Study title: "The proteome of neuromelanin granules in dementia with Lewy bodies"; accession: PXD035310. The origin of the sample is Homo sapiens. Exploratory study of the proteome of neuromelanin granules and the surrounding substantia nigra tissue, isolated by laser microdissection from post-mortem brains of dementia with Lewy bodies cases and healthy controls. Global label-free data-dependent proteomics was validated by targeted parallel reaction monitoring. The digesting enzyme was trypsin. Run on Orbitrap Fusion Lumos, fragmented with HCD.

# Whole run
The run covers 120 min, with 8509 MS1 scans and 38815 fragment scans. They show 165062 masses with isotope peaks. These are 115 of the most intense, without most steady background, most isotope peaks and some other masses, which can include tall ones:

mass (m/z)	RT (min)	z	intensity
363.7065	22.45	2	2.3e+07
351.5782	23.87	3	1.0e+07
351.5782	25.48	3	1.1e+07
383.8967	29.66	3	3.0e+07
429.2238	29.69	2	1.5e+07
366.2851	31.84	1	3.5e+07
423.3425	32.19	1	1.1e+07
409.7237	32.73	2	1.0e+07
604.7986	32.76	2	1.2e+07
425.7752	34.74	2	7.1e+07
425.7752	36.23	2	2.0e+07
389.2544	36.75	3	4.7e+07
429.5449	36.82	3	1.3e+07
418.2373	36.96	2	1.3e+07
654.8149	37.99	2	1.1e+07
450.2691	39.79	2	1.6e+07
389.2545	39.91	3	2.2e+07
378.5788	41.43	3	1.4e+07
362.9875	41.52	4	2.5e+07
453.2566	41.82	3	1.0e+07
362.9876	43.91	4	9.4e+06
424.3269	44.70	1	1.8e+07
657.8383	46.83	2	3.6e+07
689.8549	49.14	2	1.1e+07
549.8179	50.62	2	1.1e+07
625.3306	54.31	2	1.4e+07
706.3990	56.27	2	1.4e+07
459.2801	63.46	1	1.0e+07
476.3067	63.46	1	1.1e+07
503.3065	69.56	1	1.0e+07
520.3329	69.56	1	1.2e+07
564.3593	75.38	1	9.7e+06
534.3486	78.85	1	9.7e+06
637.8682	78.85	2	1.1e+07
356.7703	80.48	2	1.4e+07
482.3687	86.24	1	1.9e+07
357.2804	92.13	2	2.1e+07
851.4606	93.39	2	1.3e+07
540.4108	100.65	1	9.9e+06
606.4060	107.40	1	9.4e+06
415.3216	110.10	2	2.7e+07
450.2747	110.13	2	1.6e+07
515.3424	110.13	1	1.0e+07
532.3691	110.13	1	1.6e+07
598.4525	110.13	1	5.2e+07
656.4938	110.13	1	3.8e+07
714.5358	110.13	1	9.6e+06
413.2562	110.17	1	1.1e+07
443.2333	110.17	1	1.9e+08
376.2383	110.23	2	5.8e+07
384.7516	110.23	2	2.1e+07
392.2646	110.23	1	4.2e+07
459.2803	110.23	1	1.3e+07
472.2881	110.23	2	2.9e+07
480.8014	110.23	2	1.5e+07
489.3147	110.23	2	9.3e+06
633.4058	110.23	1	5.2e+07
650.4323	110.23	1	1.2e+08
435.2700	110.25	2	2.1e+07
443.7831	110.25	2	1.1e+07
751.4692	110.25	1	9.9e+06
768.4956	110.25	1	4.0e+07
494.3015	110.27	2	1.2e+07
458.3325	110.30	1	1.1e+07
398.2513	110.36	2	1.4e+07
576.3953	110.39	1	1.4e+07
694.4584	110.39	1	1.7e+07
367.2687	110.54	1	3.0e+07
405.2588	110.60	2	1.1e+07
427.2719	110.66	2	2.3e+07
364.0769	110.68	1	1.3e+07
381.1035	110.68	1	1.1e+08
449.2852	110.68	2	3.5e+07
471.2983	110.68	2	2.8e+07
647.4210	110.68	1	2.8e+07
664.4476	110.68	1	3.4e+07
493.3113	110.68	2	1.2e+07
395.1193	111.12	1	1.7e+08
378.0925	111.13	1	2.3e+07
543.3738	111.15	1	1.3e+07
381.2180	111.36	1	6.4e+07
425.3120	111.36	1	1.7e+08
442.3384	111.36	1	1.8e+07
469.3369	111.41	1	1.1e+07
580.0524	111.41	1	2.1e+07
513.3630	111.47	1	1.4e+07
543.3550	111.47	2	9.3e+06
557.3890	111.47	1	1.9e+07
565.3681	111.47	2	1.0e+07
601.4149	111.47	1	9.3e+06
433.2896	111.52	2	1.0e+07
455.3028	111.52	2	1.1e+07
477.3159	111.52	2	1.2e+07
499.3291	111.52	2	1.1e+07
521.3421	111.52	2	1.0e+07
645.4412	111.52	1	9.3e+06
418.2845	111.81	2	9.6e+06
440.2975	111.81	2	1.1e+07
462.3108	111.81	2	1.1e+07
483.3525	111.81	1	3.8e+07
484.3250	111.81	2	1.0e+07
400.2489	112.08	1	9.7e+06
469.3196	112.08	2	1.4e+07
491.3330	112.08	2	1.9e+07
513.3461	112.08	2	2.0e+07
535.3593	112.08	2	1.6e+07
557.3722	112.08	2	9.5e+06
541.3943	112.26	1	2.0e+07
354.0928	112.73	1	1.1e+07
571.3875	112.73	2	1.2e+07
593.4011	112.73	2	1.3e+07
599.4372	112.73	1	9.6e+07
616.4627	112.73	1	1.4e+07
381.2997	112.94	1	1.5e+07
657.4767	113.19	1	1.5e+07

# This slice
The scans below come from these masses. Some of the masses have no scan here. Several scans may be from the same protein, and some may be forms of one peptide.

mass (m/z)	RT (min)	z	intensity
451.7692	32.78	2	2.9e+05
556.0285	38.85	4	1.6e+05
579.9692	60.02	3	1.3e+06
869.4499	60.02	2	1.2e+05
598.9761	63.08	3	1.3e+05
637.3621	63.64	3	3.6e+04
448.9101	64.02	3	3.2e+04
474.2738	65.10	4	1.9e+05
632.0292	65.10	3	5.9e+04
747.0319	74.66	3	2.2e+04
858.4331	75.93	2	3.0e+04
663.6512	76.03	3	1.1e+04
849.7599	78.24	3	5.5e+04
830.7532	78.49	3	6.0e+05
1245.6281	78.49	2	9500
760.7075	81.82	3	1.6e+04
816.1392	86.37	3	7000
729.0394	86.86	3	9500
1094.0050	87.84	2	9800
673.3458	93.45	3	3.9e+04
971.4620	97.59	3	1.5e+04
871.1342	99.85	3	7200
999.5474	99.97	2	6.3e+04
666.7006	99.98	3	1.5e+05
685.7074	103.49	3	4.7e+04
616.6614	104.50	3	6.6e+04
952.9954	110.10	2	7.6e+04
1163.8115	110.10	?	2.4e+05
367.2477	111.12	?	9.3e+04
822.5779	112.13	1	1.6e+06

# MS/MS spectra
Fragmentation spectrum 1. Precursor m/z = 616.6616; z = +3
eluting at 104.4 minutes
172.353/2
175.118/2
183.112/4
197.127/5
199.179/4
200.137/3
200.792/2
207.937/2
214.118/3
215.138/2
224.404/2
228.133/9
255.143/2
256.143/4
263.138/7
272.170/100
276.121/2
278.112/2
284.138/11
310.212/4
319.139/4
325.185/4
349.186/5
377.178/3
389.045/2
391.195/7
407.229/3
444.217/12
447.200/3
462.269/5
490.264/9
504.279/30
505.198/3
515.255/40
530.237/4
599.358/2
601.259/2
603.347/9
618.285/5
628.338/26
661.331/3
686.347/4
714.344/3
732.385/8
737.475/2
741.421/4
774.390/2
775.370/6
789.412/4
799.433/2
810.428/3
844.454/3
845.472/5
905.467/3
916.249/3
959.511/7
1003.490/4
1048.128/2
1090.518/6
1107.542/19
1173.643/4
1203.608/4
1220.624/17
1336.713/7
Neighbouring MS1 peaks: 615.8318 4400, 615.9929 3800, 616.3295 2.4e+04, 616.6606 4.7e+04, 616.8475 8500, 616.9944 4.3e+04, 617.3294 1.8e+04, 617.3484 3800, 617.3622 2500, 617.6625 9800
Candidate: VGGYILGEFGNLIAGDPR 0.99
From: AP-2 complex subunit alpha-1 (AP2A1, O95782) (or a close relative)
Marked peaks: 175.118 [y1], 272.170 [y2], 444.217 [y4], 515.255 [y5], 628.338 [y6], 741.421 [y7], 214.118 [b3], 377.178 [b4], 490.264 [b5], 603.347 [b6], 789.412 [b8], 1107.542 [b11], 1220.624 [b12], 255.143 [y2-NH3], 1090.518 [b11-NH3], 1203.608 [b12-NH3], 349.186 [a4], 462.269 [a5], 278.112 [int GGY], 319.139 [int FGN], 391.195 [int GGYI]
Probable co-eluting peptide: GAVPWYTINLDLPPYK, 3+, precursor 616.33. Ions: 228.133 [b3], 325.185 [b4], 407.229 [y3], 504.279 [y4], 732.385 [y6], 775.370 [b7], 845.472 [y7], 959.511 [y8], 1173.643 [y10], 1336.713 [y11]

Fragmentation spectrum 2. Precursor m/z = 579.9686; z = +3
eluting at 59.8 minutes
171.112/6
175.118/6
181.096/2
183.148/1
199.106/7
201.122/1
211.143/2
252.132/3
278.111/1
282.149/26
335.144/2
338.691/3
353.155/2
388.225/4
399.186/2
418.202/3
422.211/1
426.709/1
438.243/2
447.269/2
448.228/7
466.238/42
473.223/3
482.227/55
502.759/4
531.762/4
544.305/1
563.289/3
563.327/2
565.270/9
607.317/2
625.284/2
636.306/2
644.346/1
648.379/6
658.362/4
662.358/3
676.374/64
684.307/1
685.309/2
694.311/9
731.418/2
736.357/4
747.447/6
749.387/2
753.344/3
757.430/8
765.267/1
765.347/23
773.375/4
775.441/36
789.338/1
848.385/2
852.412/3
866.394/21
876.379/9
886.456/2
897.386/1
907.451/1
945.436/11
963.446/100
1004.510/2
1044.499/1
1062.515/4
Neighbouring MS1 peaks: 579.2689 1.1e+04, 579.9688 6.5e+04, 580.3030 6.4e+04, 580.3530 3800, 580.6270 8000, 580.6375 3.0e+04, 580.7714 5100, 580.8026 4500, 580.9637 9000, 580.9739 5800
Candidate: HGGTIPIVPTAEFQDR 0.99
From: Glutamate dehydrogenase 1, mitochondrial (GLUD1, P00367)
Marked peaks: 175.118 [y1], 418.202 [y3], 565.270 [y4], 694.311 [y5], 765.347 [y6], 866.394 [y7], 963.446 [y8], 482.227 [y8(2+)], 1062.515 [y9], 531.762 [y9(2+)], 353.155 [b4], 466.238 [b5], 563.289 [b6], 282.149 [b6(2+)], 676.374 [b7], 338.691 [b7(2+)], 775.441 [b8], 388.225 [b8(2+)], 848.385 [y7-H2O], 945.436 [y8-H2O], 473.223 [y8-H2O(2+)], 1044.499 [y9-H2O], 335.144 [b4-H2O], 448.228 [b5-H2O], 658.362 [b7-H2O], 757.430 [b8-H2O], 438.243 [a5], 648.379 [a7], 747.447 [a8], 171.112 [int PT-CO], 181.096 [int PT-H2O], 183.148 [int IP-CO], 199.106 [int PT], 211.143 [int IP], 399.186 [int PTAE]
Probable co-eluting peptide: AHGLEVEPSALEQGFR, 3+, precursor 580.63. Ions: 607.317 [b6], 636.306 [y5], 736.357 [b7], 749.387 [y6], 1004.510 [y9]

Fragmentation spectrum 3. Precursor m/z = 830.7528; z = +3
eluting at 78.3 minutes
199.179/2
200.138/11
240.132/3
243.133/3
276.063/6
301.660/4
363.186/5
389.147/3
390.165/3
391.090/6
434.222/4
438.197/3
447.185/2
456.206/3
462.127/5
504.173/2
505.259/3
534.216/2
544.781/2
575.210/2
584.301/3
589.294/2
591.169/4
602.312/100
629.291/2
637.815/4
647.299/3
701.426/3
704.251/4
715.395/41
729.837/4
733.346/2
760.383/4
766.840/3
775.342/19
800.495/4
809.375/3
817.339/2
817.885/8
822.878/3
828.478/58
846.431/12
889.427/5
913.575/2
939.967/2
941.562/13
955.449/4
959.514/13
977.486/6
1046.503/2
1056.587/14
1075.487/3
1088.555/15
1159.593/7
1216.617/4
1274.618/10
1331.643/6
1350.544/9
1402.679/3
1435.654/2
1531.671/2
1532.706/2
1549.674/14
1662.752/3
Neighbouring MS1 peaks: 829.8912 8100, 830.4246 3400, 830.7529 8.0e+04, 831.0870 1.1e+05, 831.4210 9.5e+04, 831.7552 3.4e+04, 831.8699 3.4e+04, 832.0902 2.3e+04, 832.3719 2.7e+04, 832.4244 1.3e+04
Candidate: AKPYEGSILEADC(+57.02)DILIPAASEK 0.99
From: Glutamate dehydrogenase 1, mitochondrial (GLUD1, P00367)
Marked peaks: 363.186 [y3], 434.222 [y4], 505.259 [y5], 602.312 [y6], 301.660 [y6(2+)], 715.395 [y7], 828.478 [y8], 941.562 [y9], 1056.587 [y10], 1216.617 [y11], 1331.643 [y12], 1402.679 [y13], 200.138 [b2], 589.294 [b5], 733.346 [b7], 846.431 [b8], 959.514 [b9], 1088.555 [b10], 544.781 [b10(2+)], 1159.593 [b11], 1274.618 [b12], 637.815 [b12(2+)], 1549.674 [b14], 775.342 [b14(2+)], 1662.752 [b15], 584.301 [y6-H2O], 629.291 [b6-NH3], 1531.671 [b14-H2O], 822.878 [b15-H2O(2+)], 240.132 [int PAA], 243.133 [int LE], 276.063 [int DC(+57.02)], 389.147 [int C(+57.02)DI], 390.165 [int PYE], 391.090 [int DC(+57.02)D], 447.185 [int PYEG], 456.206 [int PAASE], 462.127 [int ADC(+57.02)D], 504.173 [int DC(+57.02)DI], 534.216 [int PYEGS], 647.299 [int PYEGSI]

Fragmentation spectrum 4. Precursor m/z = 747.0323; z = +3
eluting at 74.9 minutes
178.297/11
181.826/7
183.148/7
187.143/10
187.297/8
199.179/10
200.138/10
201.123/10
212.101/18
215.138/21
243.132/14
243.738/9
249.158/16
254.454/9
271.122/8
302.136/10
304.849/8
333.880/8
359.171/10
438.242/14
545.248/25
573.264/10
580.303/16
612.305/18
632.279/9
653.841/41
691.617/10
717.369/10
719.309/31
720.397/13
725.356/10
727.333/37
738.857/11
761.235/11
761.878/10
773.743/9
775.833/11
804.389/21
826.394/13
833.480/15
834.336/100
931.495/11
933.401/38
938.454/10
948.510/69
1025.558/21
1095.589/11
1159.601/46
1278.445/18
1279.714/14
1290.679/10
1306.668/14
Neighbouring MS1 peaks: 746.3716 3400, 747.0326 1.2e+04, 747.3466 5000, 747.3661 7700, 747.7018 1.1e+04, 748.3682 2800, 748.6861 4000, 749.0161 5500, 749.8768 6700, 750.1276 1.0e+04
Candidate: IELLHNIDPNFVDSSPC(+57.02)P(+15.99)R 0.35; or IELLHNIDPNFVDSSP(+15.99)C(+57.02)PR 0.35
The peaks do not settle the modification site.
From: Arylsulfatase B (ARSB, P15848), if the peptide is right
Marked peaks for the first candidate: 545.248 [y4], 632.279 [y5], 719.309 [y6], 834.336 [y7], 933.401 [y8], 243.132 [b2], 720.397 [b6], 833.480 [b7], 948.510 [b8], 1159.601 [b10], 580.303 [b10(2+)], 1306.668 [b11], 653.841 [b11(2+)], 215.138 [a2], 212.101 [int PN], 359.171 [int PNF], 573.264 [int PNFVD]

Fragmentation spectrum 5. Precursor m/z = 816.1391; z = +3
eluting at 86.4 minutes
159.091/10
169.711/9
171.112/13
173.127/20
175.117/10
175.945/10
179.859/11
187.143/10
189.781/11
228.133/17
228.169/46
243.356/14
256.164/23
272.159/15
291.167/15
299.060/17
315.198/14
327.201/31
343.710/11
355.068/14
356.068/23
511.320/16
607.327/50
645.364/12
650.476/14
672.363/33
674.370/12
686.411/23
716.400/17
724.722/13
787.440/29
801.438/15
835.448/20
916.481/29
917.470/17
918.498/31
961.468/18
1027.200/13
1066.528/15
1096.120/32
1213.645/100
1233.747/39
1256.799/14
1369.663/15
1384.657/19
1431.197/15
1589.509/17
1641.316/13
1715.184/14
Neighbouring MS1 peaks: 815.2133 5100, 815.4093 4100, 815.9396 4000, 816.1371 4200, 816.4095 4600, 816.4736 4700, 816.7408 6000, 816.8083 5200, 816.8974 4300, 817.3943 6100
Candidate: (+57.02)-VVALASKPLPTVPSLEAAQQLTR 0.35
From: Polyamine-transporting ATPase 13A2 (ATP13A2, Q9NQ11), if the peptide is right
Marked peaks: 175.117 [y1], 645.364 [y5], 716.400 [y6], 787.440 [y7], 916.481 [y8], 1213.645 [y11], 607.327 [y11(2+)], 1096.120 [y21(2+)], 256.164 [b2], 327.201 [b3], 511.320 [b5], 1233.747 [b12], 228.169 [a2], 171.112 [int VA], 272.159 [int LAS]

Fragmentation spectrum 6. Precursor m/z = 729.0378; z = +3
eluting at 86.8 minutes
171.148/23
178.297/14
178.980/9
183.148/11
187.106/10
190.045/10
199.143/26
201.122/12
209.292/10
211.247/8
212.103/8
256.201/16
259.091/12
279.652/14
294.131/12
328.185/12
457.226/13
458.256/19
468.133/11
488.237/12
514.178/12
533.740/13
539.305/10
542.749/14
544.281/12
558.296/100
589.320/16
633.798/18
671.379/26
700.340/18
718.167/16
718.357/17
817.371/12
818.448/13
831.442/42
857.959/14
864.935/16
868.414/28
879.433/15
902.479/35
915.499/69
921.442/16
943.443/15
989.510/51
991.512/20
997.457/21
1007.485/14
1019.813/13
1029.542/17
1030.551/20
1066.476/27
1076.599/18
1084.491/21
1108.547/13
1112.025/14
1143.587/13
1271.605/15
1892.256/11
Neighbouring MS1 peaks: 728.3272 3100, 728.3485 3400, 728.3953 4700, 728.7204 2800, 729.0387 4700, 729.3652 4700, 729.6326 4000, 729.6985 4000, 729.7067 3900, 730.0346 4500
Candidate: VVEEPNAFGVNNPFLPQASR 0.99
From: N-acetylglucosamine-1-phosphotransferase subunit gamma (GNPTG, Q9UJJ9)
Marked peaks: 558.296 [y5], 279.652 [y5(2+)], 671.379 [y6], 818.448 [y7], 915.499 [y8], 458.256 [y8(2+)], 1029.542 [y9], 1143.587 [y10], 864.935 [y16(2+)], 199.143 [b2], 328.185 [b3], 457.226 [b4], 943.443 [b9], 868.414 [b8-H2O], 171.148 [a2], 1030.551 [y9 isotope]

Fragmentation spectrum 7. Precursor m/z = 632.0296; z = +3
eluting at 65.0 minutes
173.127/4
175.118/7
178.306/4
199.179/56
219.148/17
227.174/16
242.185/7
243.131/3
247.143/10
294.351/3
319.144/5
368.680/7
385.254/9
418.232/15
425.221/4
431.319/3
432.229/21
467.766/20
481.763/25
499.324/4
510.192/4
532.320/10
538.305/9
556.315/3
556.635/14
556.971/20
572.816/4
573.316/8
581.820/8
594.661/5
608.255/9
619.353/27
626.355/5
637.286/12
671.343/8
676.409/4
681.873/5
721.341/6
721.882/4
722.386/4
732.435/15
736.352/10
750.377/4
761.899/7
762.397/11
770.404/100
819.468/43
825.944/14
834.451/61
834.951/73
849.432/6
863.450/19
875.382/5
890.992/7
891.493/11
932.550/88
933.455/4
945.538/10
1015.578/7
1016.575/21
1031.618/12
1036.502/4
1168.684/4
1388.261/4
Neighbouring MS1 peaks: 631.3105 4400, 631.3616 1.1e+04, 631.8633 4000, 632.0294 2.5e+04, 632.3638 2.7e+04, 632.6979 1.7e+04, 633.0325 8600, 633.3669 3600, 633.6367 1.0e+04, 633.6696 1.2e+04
Candidate: IIKPC(+57.02)NHVLSLSFPIR 0.99
From: Glutamate dehydrogenase 1, mitochondrial (GLUD1, P00367) (or a close relative)
Marked peaks: 175.118 [y1], 385.254 [y3], 532.320 [y4], 619.353 [y5], 732.435 [y6], 819.468 [y7], 932.550 [y8], 1031.618 [y9], 1168.684 [y10], 721.882 [y12(2+)], 770.404 [y13(2+)], 834.451 [y14(2+)], 556.635 [y14(3+)], 890.992 [y15(2+)], 227.174 [b2], 863.450 [b7], 432.229 [b7(2+)], 481.763 [b8(2+)], 538.305 [b9(2+)], 581.820 [b10(2+)], 681.873 [b12(2+)], 825.944 [y14-NH3(2+)], 572.816 [b10-H2O(2+)], 199.179 [a2], 626.355 [precursor-NH3(3+)], 242.185 [int IK], 608.255 [int PC(+57.02)NHV], 721.341 [int PC(+57.02)NHVL], 556.971 [y14(3+) isotope], 722.386 [y12(2+) isotope], 834.951 [y14(2+) isotope], 891.493 [y15(2+) isotope]

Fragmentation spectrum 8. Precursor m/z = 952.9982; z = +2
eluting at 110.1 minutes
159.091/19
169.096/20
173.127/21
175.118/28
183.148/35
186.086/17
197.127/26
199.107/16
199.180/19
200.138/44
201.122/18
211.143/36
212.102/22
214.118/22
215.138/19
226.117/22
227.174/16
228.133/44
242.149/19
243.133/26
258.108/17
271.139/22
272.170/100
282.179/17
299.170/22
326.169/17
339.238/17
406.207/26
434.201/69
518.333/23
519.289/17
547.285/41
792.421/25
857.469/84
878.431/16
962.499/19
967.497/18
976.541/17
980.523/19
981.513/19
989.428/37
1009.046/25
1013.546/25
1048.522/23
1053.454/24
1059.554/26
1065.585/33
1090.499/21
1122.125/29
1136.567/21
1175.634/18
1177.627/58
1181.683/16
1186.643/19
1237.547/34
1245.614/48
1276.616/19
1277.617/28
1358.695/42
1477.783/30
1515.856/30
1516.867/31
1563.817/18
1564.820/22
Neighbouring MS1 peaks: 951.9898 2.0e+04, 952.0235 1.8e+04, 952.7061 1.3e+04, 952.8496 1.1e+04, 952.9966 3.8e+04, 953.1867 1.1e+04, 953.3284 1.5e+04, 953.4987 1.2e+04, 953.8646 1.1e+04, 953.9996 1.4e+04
Candidate: (+57.02)-VGGYILGEFGNLIAGDPR 0.40
From: AP-2 complex subunit alpha-1 (AP2A1, O95782) (or a close relative), if the peptide is right
Marked peaks: 175.118 [y1], 272.170 [y2], 1059.554 [y10], 1245.614 [y12], 1358.695 [y13], 214.118 [b2], 271.139 [b3], 434.201 [b4], 547.285 [b5], 406.207 [a4], 519.289 [a5], 242.149 [int IAG]

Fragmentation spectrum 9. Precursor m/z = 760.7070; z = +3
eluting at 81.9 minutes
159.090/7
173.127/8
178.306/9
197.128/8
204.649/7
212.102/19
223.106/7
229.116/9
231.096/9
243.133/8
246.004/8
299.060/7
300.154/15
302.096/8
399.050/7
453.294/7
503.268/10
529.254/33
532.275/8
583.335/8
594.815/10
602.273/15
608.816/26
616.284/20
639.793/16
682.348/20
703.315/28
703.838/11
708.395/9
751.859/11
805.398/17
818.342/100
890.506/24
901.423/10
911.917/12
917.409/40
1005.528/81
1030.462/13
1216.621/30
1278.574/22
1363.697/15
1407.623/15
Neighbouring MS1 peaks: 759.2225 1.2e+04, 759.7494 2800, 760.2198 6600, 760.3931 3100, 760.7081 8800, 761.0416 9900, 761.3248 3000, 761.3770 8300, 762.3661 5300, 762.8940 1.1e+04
Candidate: (+57.02)-IELLHNIDPNFVDSSPC(+57.02)PR 0.30; or IELLH(+57.02)NIDPNFVDSSPC(+57.02)PR 0.20; or IE(+57.02)LLHNIDPNFVDSSPC(+57.02)PR 0.15
The peaks do not settle the modification site.
From: Arylsulfatase B (ARSB, P15848), if the peptide is right
Marked peaks for the first candidate: 529.254 [y4], 616.284 [y5], 703.315 [y6], 818.342 [y7], 917.409 [y8], 300.154 [b2], 890.506 [b7], 1005.528 [b8], 503.268 [b8(2+)], 1216.621 [b10], 608.816 [b10(2+)], 1363.697 [b11], 682.348 [b11(2+)], 212.102 [int PN], 229.116 [int ID], 243.133 [int EL]

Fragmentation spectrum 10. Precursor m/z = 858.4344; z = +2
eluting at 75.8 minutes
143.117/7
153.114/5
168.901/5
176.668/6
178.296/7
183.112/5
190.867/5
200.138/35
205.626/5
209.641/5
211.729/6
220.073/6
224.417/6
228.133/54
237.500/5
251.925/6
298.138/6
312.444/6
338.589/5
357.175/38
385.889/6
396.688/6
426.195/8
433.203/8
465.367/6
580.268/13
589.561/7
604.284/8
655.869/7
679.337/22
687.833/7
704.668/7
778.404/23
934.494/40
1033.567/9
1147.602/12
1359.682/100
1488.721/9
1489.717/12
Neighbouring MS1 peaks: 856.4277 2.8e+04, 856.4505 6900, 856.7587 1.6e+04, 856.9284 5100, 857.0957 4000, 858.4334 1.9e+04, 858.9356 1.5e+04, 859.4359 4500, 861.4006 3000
Candidate: NLEPDNVGVVVFGNDK 0.99
From: ATP synthase F(1) complex subunit alpha, mitochondrial (ATP5F1A, P25705)
Marked peaks: 433.203 [y4], 580.268 [y5], 679.337 [y6], 778.404 [y7], 934.494 [y9], 1033.567 [y10], 1147.602 [y11], 1359.682 [y13], 1488.721 [y14], 228.133 [b2], 357.175 [b3], 200.138 [a2], 426.195 [int PDNV], 1489.717 [y14 isotope]

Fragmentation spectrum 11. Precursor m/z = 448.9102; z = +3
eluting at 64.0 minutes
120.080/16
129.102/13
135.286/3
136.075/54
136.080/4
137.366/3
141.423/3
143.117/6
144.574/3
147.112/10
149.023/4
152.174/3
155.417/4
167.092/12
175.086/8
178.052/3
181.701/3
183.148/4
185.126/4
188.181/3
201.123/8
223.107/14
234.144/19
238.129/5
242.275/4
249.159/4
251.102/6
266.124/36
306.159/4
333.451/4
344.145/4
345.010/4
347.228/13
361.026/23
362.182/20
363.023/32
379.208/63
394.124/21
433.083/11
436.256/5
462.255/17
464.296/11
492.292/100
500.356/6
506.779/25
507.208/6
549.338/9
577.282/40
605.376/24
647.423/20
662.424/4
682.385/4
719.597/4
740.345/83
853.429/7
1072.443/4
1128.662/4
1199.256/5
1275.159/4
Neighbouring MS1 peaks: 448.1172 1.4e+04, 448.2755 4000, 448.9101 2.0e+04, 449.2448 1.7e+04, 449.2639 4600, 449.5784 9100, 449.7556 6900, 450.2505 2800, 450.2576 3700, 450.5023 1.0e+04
Candidate: (+57.02)-HALIIYDDLSK 0.55; or H(+57.02)ALIIYDDLSK 0.15
The peaks do not settle the modification site.
From: ATP synthase F(1) complex subunit alpha, mitochondrial (ATP5F1A, P25705), if the peptide is right
Marked peaks for the first candidate: 147.112 [y1], 234.144 [y2], 347.228 [y3], 462.255 [y4], 577.282 [y5], 740.345 [y6], 853.429 [y7], 266.124 [b2], 379.208 [b3], 492.292 [b4], 605.376 [b5], 129.102 [y1-H2O], 167.092 [a1], 238.129 [a2], 464.296 [a4], 185.126 [int AL], 201.123 [int LS], 344.145 [int DDL], 394.124 [int YDD], 507.208 [int IYDD], 136.075 [Y immonium]

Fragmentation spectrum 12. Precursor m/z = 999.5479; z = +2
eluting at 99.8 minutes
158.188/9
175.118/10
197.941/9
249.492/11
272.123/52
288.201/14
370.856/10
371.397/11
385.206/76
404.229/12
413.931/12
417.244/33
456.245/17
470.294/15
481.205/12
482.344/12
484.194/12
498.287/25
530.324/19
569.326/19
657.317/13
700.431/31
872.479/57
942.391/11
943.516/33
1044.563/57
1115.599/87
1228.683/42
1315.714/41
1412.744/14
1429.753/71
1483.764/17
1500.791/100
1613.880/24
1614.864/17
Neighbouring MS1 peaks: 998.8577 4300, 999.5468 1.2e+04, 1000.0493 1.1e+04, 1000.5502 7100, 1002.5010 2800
Candidate: AAELIANSLATAGDGLIELR 0.99
From: Prohibitin 1 (PHB1, P35232)
Marked peaks: 175.118 [y1], 288.201 [y2], 417.244 [y3], 530.324 [y4], 700.431 [y6], 872.479 [y8], 943.516 [y9], 1044.563 [y10], 1115.599 [y11], 1228.683 [y12], 1315.714 [y13], 1429.753 [y14], 1500.791 [y15], 1613.880 [y16], 272.123 [b3], 385.206 [b4], 498.287 [b5], 569.326 [b6], 1483.764 [y15-NH3], 470.294 [a5]

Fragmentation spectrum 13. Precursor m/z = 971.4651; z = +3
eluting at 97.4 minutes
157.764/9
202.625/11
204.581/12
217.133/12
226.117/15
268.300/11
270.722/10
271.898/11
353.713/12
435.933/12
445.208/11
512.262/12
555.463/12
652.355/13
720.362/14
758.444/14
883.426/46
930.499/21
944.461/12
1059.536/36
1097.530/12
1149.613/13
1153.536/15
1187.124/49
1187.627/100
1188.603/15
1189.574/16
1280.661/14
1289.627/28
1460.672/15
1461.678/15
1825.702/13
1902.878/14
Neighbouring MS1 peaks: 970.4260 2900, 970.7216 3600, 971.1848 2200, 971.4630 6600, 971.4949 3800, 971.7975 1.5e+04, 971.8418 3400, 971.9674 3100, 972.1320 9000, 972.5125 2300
Candidate: HVGPETVYPFDFAYTEEN(+0.98)GSVLQVGR 0.85
From: N-sulphoglucosamine sulphohydrolase (SGSH, P51688)
Marked peaks: 758.444 [y7], 930.499 [y9], 1059.536 [y10], 1289.627 [y12], 720.362 [b7], 883.426 [b8], 1460.672 [b13], 1461.678 [b13 isotope]

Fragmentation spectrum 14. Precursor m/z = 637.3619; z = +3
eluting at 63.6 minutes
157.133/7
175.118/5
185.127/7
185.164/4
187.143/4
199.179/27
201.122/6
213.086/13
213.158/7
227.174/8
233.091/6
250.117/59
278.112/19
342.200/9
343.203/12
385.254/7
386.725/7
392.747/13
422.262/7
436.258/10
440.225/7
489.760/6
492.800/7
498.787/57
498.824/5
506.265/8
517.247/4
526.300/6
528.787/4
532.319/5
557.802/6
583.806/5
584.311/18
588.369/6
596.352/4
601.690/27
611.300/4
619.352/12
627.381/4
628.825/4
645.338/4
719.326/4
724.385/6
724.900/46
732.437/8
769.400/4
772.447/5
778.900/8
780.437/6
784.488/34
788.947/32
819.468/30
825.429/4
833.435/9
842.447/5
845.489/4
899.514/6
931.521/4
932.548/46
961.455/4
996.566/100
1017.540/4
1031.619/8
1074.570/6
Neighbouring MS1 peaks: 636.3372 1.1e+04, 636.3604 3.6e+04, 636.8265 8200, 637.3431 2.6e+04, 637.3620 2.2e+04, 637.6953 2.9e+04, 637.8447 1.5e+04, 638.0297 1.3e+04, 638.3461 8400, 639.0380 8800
Compared with scan 7, this peptide measures about 16.00 Da heavier. The peaks in common include that scan's y1, y3, y4, y5, y6, y7, y8 and y9. Shifted by that mass, divided by the ion's charge: that scan's b7(2+) to 440.225, b8(2+) to 489.760, y14(2+) to 842.447.
Candidate: IIKP(+15.99)C(+57.02)NHVLSLSFPIR 0.50; or IIKPC(+57.02)NH(+15.99)VLSLSFPIR 0.25
The peaks do not settle the modification site.
From: Glutamate dehydrogenase 1, mitochondrial (GLUD1, P00367) (or a close relative), if the peptide is right
Marked peaks for the first candidate: 175.118 [y1], 385.254 [y3], 532.319 [y4], 619.352 [y5], 732.437 [y6], 819.468 [y7], 932.548 [y8], 1031.619 [y9], 842.447 [y14(2+)], 227.174 [b2], 440.225 [b7(2+)], 489.760 [b8(2+)], 769.400 [y13-H2O(2+)], 833.435 [y14-H2O(2+)], 1074.570 [b9-NH3], 199.179 [a2]

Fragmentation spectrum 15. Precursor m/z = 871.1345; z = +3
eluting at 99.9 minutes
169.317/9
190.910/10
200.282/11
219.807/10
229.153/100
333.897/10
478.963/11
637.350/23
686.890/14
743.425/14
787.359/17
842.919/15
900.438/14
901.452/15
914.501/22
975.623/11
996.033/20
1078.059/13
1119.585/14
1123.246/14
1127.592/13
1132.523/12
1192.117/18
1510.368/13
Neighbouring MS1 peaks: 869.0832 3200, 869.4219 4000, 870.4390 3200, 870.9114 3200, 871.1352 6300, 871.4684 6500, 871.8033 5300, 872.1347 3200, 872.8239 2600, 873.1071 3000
Candidate: IRTPHLDALAAGGVLLDNYYTQPL 0.90
From: Arylsulfatase B (ARSB, P15848)
Marked peaks: 229.153 [y2], 637.350 [b13(2+)], 686.890 [b14(2+)], 743.425 [b15(2+)], 914.501 [b18(2+)], 996.033 [b19(2+)], 1192.117 [b22(2+)], 1119.585 [b21-NH3(2+)]

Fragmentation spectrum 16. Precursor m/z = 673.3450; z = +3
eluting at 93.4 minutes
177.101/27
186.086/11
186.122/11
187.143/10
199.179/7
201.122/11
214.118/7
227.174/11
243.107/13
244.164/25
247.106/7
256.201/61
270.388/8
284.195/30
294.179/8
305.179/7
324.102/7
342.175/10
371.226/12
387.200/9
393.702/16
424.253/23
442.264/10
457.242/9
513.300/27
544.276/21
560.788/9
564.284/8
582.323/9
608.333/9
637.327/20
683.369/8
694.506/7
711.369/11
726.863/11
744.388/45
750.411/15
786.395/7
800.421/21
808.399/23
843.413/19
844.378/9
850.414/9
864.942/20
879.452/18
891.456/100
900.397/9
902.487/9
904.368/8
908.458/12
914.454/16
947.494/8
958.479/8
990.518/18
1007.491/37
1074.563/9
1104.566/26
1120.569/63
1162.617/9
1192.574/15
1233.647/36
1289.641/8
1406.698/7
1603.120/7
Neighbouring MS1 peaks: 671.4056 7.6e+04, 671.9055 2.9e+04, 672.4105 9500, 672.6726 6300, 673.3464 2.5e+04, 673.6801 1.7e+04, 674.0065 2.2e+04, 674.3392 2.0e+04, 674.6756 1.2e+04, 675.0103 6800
Candidate: (+57.02)-IISAASEGGANVFTVSYFK 0.70
From: Aspartate--tRNA ligase, cytoplasmic (DARS1, P14868), if the peptide is right
Marked peaks: 294.179 [y2], 457.242 [y3], 544.276 [y4], 744.388 [y6], 891.456 [y7], 990.518 [y8], 1104.566 [y9], 1289.641 [y12], 284.195 [b2], 371.226 [b3], 442.264 [b4], 513.300 [b5], 786.395 [b8], 843.413 [b9], 914.454 [b10], 424.253 [b4-H2O], 582.323 [b6-H2O], 711.369 [b7-H2O], 256.201 [a2], 186.086 [int AN], 186.122 [int NV-CO], 201.122 [int IS], 214.118 [int NV], 243.107 [int GAN], 342.175 [int GANV]

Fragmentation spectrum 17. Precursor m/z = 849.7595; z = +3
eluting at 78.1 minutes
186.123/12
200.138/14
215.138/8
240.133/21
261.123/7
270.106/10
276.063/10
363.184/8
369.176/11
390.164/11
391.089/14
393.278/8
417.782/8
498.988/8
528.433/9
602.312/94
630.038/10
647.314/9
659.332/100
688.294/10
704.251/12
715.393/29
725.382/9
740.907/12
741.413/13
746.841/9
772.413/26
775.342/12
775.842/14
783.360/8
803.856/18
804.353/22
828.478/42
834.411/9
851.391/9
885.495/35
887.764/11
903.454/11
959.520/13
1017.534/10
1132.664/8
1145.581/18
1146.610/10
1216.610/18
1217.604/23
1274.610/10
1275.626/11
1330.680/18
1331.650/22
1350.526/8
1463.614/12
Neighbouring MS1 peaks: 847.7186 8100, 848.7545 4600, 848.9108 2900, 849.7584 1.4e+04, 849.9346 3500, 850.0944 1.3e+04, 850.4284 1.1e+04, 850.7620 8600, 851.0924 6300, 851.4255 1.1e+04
Candidate: AKPYEGSILE(+57.02)ADC(+57.02)DILIPAASEK 0.10; or (+57.02)-AKPYEGSILEADC(+57.02)DILIPAASEK 0.10; or AKPYE(+57.02)GSILEADC(+57.02)DILIPAASEK 0.10
The peaks do not settle the modification site.
From: Glutamate dehydrogenase 1, mitochondrial (GLUD1, P00367), if the peptide is right
Marked peaks for the first candidate: 363.184 [y3], 602.312 [y6], 715.393 [y7], 828.478 [y8], 200.138 [b2], 959.520 [b9], 1145.581 [b10], 1216.610 [b11], 1331.650 [b12], 803.856 [b14(2+)], 851.391 [b15-H2O(2+)], 240.133 [int PAA], 390.164 [int PYE], 391.089 [int DC(+57.02)D], 804.353 [b14(2+) isotope], 1217.604 [b11 isotope]

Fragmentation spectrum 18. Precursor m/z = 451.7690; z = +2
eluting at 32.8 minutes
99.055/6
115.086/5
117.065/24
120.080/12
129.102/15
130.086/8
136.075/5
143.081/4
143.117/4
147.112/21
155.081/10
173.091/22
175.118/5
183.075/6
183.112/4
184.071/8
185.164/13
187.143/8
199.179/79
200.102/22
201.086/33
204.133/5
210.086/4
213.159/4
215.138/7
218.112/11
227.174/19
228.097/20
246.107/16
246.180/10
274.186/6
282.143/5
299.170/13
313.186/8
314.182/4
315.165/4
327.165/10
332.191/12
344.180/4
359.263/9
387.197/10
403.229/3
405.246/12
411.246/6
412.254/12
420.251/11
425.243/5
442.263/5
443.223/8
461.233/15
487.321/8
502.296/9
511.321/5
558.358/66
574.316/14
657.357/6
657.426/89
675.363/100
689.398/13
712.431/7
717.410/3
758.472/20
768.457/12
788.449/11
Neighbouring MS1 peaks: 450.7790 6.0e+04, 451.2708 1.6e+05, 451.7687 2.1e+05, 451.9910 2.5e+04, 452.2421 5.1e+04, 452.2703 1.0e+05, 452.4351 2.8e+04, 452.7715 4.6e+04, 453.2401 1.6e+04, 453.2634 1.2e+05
Candidate: (+57.02)-STVAQLVK 0.80
From: ATP synthase F(1) complex subunit alpha, mitochondrial (ATP5F1A, P25705), if the peptide is right
Marked peaks: 147.112 [y1], 246.180 [y2], 359.263 [y3], 487.321 [y4], 558.358 [y5], 657.426 [y6], 758.472 [y7], 246.107 [b2], 657.357 [b6], 129.102 [y1-H2O], 130.086 [y1-NH3], 228.097 [b2-H2O], 327.165 [b3-H2O], 117.065 [a1], 218.112 [a2], 299.170 [int VAQ], 313.186 [int AQL], 412.254 [int VAQL]

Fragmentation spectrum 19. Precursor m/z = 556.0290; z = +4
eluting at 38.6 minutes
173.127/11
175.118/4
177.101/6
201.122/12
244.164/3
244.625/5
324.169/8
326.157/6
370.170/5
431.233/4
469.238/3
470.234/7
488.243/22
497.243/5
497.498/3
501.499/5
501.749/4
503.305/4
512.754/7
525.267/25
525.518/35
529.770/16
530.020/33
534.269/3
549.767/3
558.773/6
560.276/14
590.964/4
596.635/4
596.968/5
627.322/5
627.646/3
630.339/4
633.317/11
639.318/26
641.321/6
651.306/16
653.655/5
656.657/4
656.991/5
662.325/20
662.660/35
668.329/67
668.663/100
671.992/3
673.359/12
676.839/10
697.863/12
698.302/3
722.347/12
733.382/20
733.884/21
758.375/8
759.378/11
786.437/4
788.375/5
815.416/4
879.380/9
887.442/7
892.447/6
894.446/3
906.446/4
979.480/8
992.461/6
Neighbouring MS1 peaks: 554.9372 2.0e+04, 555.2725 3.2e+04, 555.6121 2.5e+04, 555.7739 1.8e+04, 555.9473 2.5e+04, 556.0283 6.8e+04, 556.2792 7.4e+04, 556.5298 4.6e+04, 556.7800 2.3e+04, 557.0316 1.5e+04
Candidate: no peptide assigned

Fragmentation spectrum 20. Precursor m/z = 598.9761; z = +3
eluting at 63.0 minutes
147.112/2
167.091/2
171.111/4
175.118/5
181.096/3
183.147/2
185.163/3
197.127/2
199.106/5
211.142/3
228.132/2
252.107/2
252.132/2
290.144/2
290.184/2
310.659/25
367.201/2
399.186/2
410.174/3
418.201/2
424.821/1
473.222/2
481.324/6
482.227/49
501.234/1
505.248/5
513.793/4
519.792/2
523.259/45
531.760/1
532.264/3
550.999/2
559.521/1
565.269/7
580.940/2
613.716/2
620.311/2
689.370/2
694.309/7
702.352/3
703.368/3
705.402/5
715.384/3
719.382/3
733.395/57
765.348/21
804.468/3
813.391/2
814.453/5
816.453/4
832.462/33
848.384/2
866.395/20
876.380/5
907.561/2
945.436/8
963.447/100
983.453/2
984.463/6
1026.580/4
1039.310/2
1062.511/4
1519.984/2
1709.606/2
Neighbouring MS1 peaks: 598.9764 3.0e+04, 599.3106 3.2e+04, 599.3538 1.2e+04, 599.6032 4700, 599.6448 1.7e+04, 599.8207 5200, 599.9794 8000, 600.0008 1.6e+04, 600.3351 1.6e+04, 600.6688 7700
Against scan 2, the neutral mass is about 57.02 Da heavier. The peaks in common include scan 2's y4, y5, y6, y7, y8, y8(2+), y9 and y9(2+). Shifted by that mass, divided by the ion's charge: scan 2's b4 to 410.174, b5 to 523.259, b6 to 620.311, b6(2+) to 310.659, b7 to 733.395.
Candidate: (+57.02)-HGGTIPIVPTAEFQDR 0.50; or H(+57.02)GGTIPIVPTAEFQDR 0.20
The peaks do not settle the modification site.
From: Glutamate dehydrogenase 1, mitochondrial (GLUD1, P00367), if the peptide is right
Marked peaks for the first candidate: 175.118 [y1], 290.144 [y2], 418.201 [y3], 565.269 [y4], 694.309 [y5], 765.348 [y6], 866.395 [y7], 963.447 [y8], 482.227 [y8(2+)], 1062.511 [y9], 531.760 [y9(2+)], 252.107 [b2], 410.174 [b4], 523.259 [b5], 620.311 [b6], 310.659 [b6(2+)], 733.395 [b7], 367.201 [b7(2+)], 832.462 [b8], 848.384 [y7-H2O], 945.436 [y8-H2O], 473.222 [y8-H2O(2+)], 505.248 [b5-H2O], 715.384 [b7-H2O], 814.453 [b8-H2O], 167.091 [a1], 705.402 [a7], 804.468 [a8], 171.111 [int PT-CO], 181.096 [int PT-H2O], 183.147 [int IP-CO], 197.127 [int VP], 199.106 [int PT], 211.142 [int IP], 399.186 [int PTAE]

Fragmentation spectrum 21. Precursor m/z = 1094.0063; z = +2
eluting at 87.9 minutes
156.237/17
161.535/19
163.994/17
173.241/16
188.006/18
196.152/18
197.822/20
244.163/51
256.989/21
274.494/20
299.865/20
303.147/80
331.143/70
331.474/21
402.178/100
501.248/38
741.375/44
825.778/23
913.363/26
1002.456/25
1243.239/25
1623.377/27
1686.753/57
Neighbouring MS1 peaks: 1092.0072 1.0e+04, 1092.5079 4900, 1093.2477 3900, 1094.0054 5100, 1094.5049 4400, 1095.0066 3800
Candidate: (+57.02)-C(+57.02)IAVGESDGSIWNPDGIDPK 0.40
From: Glutamate dehydrogenase 1, mitochondrial (GLUD1, P00367) (or a close relative), if the peptide is right
Marked peaks: 244.163 [y2], 741.375 [y7], 1686.753 [y16], 331.143 [b2], 402.178 [b3], 501.248 [b4], 303.147 [a2]

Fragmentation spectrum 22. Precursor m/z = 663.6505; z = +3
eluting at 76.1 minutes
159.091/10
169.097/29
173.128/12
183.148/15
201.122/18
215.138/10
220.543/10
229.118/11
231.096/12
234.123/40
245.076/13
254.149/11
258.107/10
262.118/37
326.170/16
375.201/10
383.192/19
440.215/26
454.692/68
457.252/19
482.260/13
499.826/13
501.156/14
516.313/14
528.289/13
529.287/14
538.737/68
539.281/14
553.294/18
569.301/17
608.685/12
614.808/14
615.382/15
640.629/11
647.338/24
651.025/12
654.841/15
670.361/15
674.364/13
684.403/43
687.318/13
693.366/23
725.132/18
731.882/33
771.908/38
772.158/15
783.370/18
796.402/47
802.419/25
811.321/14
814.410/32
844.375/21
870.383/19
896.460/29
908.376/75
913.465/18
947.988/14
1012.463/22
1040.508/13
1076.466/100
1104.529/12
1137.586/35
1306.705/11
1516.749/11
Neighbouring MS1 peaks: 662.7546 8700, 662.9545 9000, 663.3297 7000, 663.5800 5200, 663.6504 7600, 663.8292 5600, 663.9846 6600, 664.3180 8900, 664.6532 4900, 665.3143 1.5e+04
Candidate: (+57.02)-GFIGPGIDVPAPDM(+15.99)STGER 0.35
From: Glutamate dehydrogenase 1, mitochondrial (GLUD1, P00367), if the peptide is right
Marked peaks: 811.321 [y7], 908.376 [y8], 454.692 [y8(2+)], 1076.466 [y10], 538.737 [y10(2+)], 262.118 [b2], 375.201 [b3], 814.410 [b8], 844.375 [y8-CH4SO], 1012.463 [y10-CH4SO], 796.402 [b8-H2O], 234.123 [a2], 383.192 [int PGID], 482.260 [int PGIDV]

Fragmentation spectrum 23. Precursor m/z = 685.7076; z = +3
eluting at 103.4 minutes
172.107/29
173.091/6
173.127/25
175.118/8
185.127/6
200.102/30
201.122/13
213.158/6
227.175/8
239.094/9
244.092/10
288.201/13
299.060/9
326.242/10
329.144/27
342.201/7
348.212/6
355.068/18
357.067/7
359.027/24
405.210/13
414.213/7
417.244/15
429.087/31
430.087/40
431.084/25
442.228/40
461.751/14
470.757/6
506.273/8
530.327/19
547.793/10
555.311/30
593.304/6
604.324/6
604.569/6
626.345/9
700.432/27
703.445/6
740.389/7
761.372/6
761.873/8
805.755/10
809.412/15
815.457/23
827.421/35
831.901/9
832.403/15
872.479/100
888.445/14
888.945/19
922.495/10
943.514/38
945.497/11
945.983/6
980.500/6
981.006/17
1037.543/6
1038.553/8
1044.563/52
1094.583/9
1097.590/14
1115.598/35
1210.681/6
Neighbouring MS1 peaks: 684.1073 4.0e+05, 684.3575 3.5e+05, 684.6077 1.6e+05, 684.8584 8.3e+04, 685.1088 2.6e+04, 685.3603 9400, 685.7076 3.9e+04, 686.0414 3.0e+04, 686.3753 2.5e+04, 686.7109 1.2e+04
Relative to scan 12, the neutral mass is about 57.02 Da heavier. Recurring here: that scan's y2, y3, y4, y6, y8, y9, y10 and y11. Moved by the same mass: that scan's b3 to 329.144, b4 to 442.228, b5 to 555.311, b6 to 626.345.
Candidate: (+57.02)-AAELIANSLATAGDGLIELR 0.60
From: Prohibitin 1 (PHB1, P35232), if the peptide is right
Marked peaks: 175.118 [y1], 288.201 [y2], 417.244 [y3], 530.327 [y4], 700.432 [y6], 815.457 [y7], 872.479 [y8], 943.514 [y9], 1044.563 [y10], 1115.598 [y11], 200.102 [b2], 329.144 [b3], 442.228 [b4], 555.311 [b5], 626.345 [b6], 740.389 [b7], 827.421 [b8], 1097.590 [y11-H2O], 1210.681 [y12-H2O], 809.412 [b8-H2O], 922.495 [b9-H2O], 1094.583 [b11-H2O], 172.107 [a2], 173.091 [int AT], 173.127 [int SL-CO], 185.127 [int IA], 201.122 [int SL], 227.175 [int LI], 244.092 [int AGD]

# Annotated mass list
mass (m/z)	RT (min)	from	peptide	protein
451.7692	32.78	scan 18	(+57.02)-STVAQLVK (uncertain)	ATP5F1A, if the peptide is right
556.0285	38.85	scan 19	not assigned	-
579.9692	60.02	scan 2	HGGTIPIVPTAEFQDR	GLUD1
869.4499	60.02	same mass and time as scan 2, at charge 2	HGGTIPIVPTAEFQDR	GLUD1
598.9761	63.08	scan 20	(+57.02)-HGGTIPIVPTAEFQDR (uncertain)	GLUD1, if the peptide is right
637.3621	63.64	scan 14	IIKP(+15.99)C(+57.02)NHVLSLSFPIR (uncertain)	GLUD1 (or a close relative), if the peptide is right
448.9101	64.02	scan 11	(+57.02)-HALIIYDDLSK (uncertain)	ATP5F1A, if the peptide is right
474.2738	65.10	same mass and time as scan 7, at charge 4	IIKPC(+57.02)NHVLSLSFPIR	GLUD1 (or a close relative)
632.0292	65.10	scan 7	IIKPC(+57.02)NHVLSLSFPIR	GLUD1 (or a close relative)
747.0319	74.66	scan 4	IELLHNIDPNFVDSSPC(+57.02)P(+15.99)R (only a guess)	ARSB, if the peptide is right
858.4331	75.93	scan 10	NLEPDNVGVVVFGNDK	ATP5F1A
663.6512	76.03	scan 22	(+57.02)-GFIGPGIDVPAPDM(+15.99)STGER (only a guess)	GLUD1, if the peptide is right
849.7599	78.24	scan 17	AKPYEGSILE(+57.02)ADC(+57.02)DILIPAASEK (only a guess)	GLUD1, if the peptide is right
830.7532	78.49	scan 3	AKPYEGSILEADC(+57.02)DILIPAASEK	GLUD1
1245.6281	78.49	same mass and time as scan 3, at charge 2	AKPYEGSILEADC(+57.02)DILIPAASEK	GLUD1
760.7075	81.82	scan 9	(+57.02)-IELLHNIDPNFVDSSPC(+57.02)PR (only a guess)	ARSB, if the peptide is right
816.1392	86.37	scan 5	(+57.02)-VVALASKPLPTVPSLEAAQQLTR (only a guess)	ATP13A2, if the peptide is right
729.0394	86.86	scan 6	VVEEPNAFGVNNPFLPQASR	GNPTG
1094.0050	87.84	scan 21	(+57.02)-C(+57.02)IAVGESDGSIWNPDGIDPK (only a guess)	GLUD1 (or a close relative), if the peptide is right
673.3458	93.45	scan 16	(+57.02)-IISAASEGGANVFTVSYFK (uncertain)	DARS1, if the peptide is right
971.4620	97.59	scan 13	HVGPETVYPFDFAYTEEN(+0.98)GSVLQVGR	SGSH
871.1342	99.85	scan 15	IRTPHLDALAAGGVLLDNYYTQPL	ARSB
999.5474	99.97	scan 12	AAELIANSLATAGDGLIELR	PHB1
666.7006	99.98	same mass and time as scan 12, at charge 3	AAELIANSLATAGDGLIELR	PHB1
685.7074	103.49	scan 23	(+57.02)-AAELIANSLATAGDGLIELR (uncertain)	PHB1, if the peptide is right
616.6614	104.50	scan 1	VGGYILGEFGNLIAGDPR	AP2A1 (or a close relative)
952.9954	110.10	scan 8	(+57.02)-VGGYILGEFGNLIAGDPR (only a guess)	AP2A1 (or a close relative), if the peptide is right
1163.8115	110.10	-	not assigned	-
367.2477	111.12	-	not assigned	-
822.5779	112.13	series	likely an ethoxylated polymer, one of a series with steps of C2H4O	-

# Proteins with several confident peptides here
- Scans 2, 3 and 7: 3 peptides of Glutamate dehydrogenase 1, mitochondrial (GLUD1, P00367). These scans cover residues 108-123, 364-386 and 481-496 of its 558 residues. 1 of the peptides could also come from a close relative. Scans 14, 17, 20, 21 and 22 may belong here too.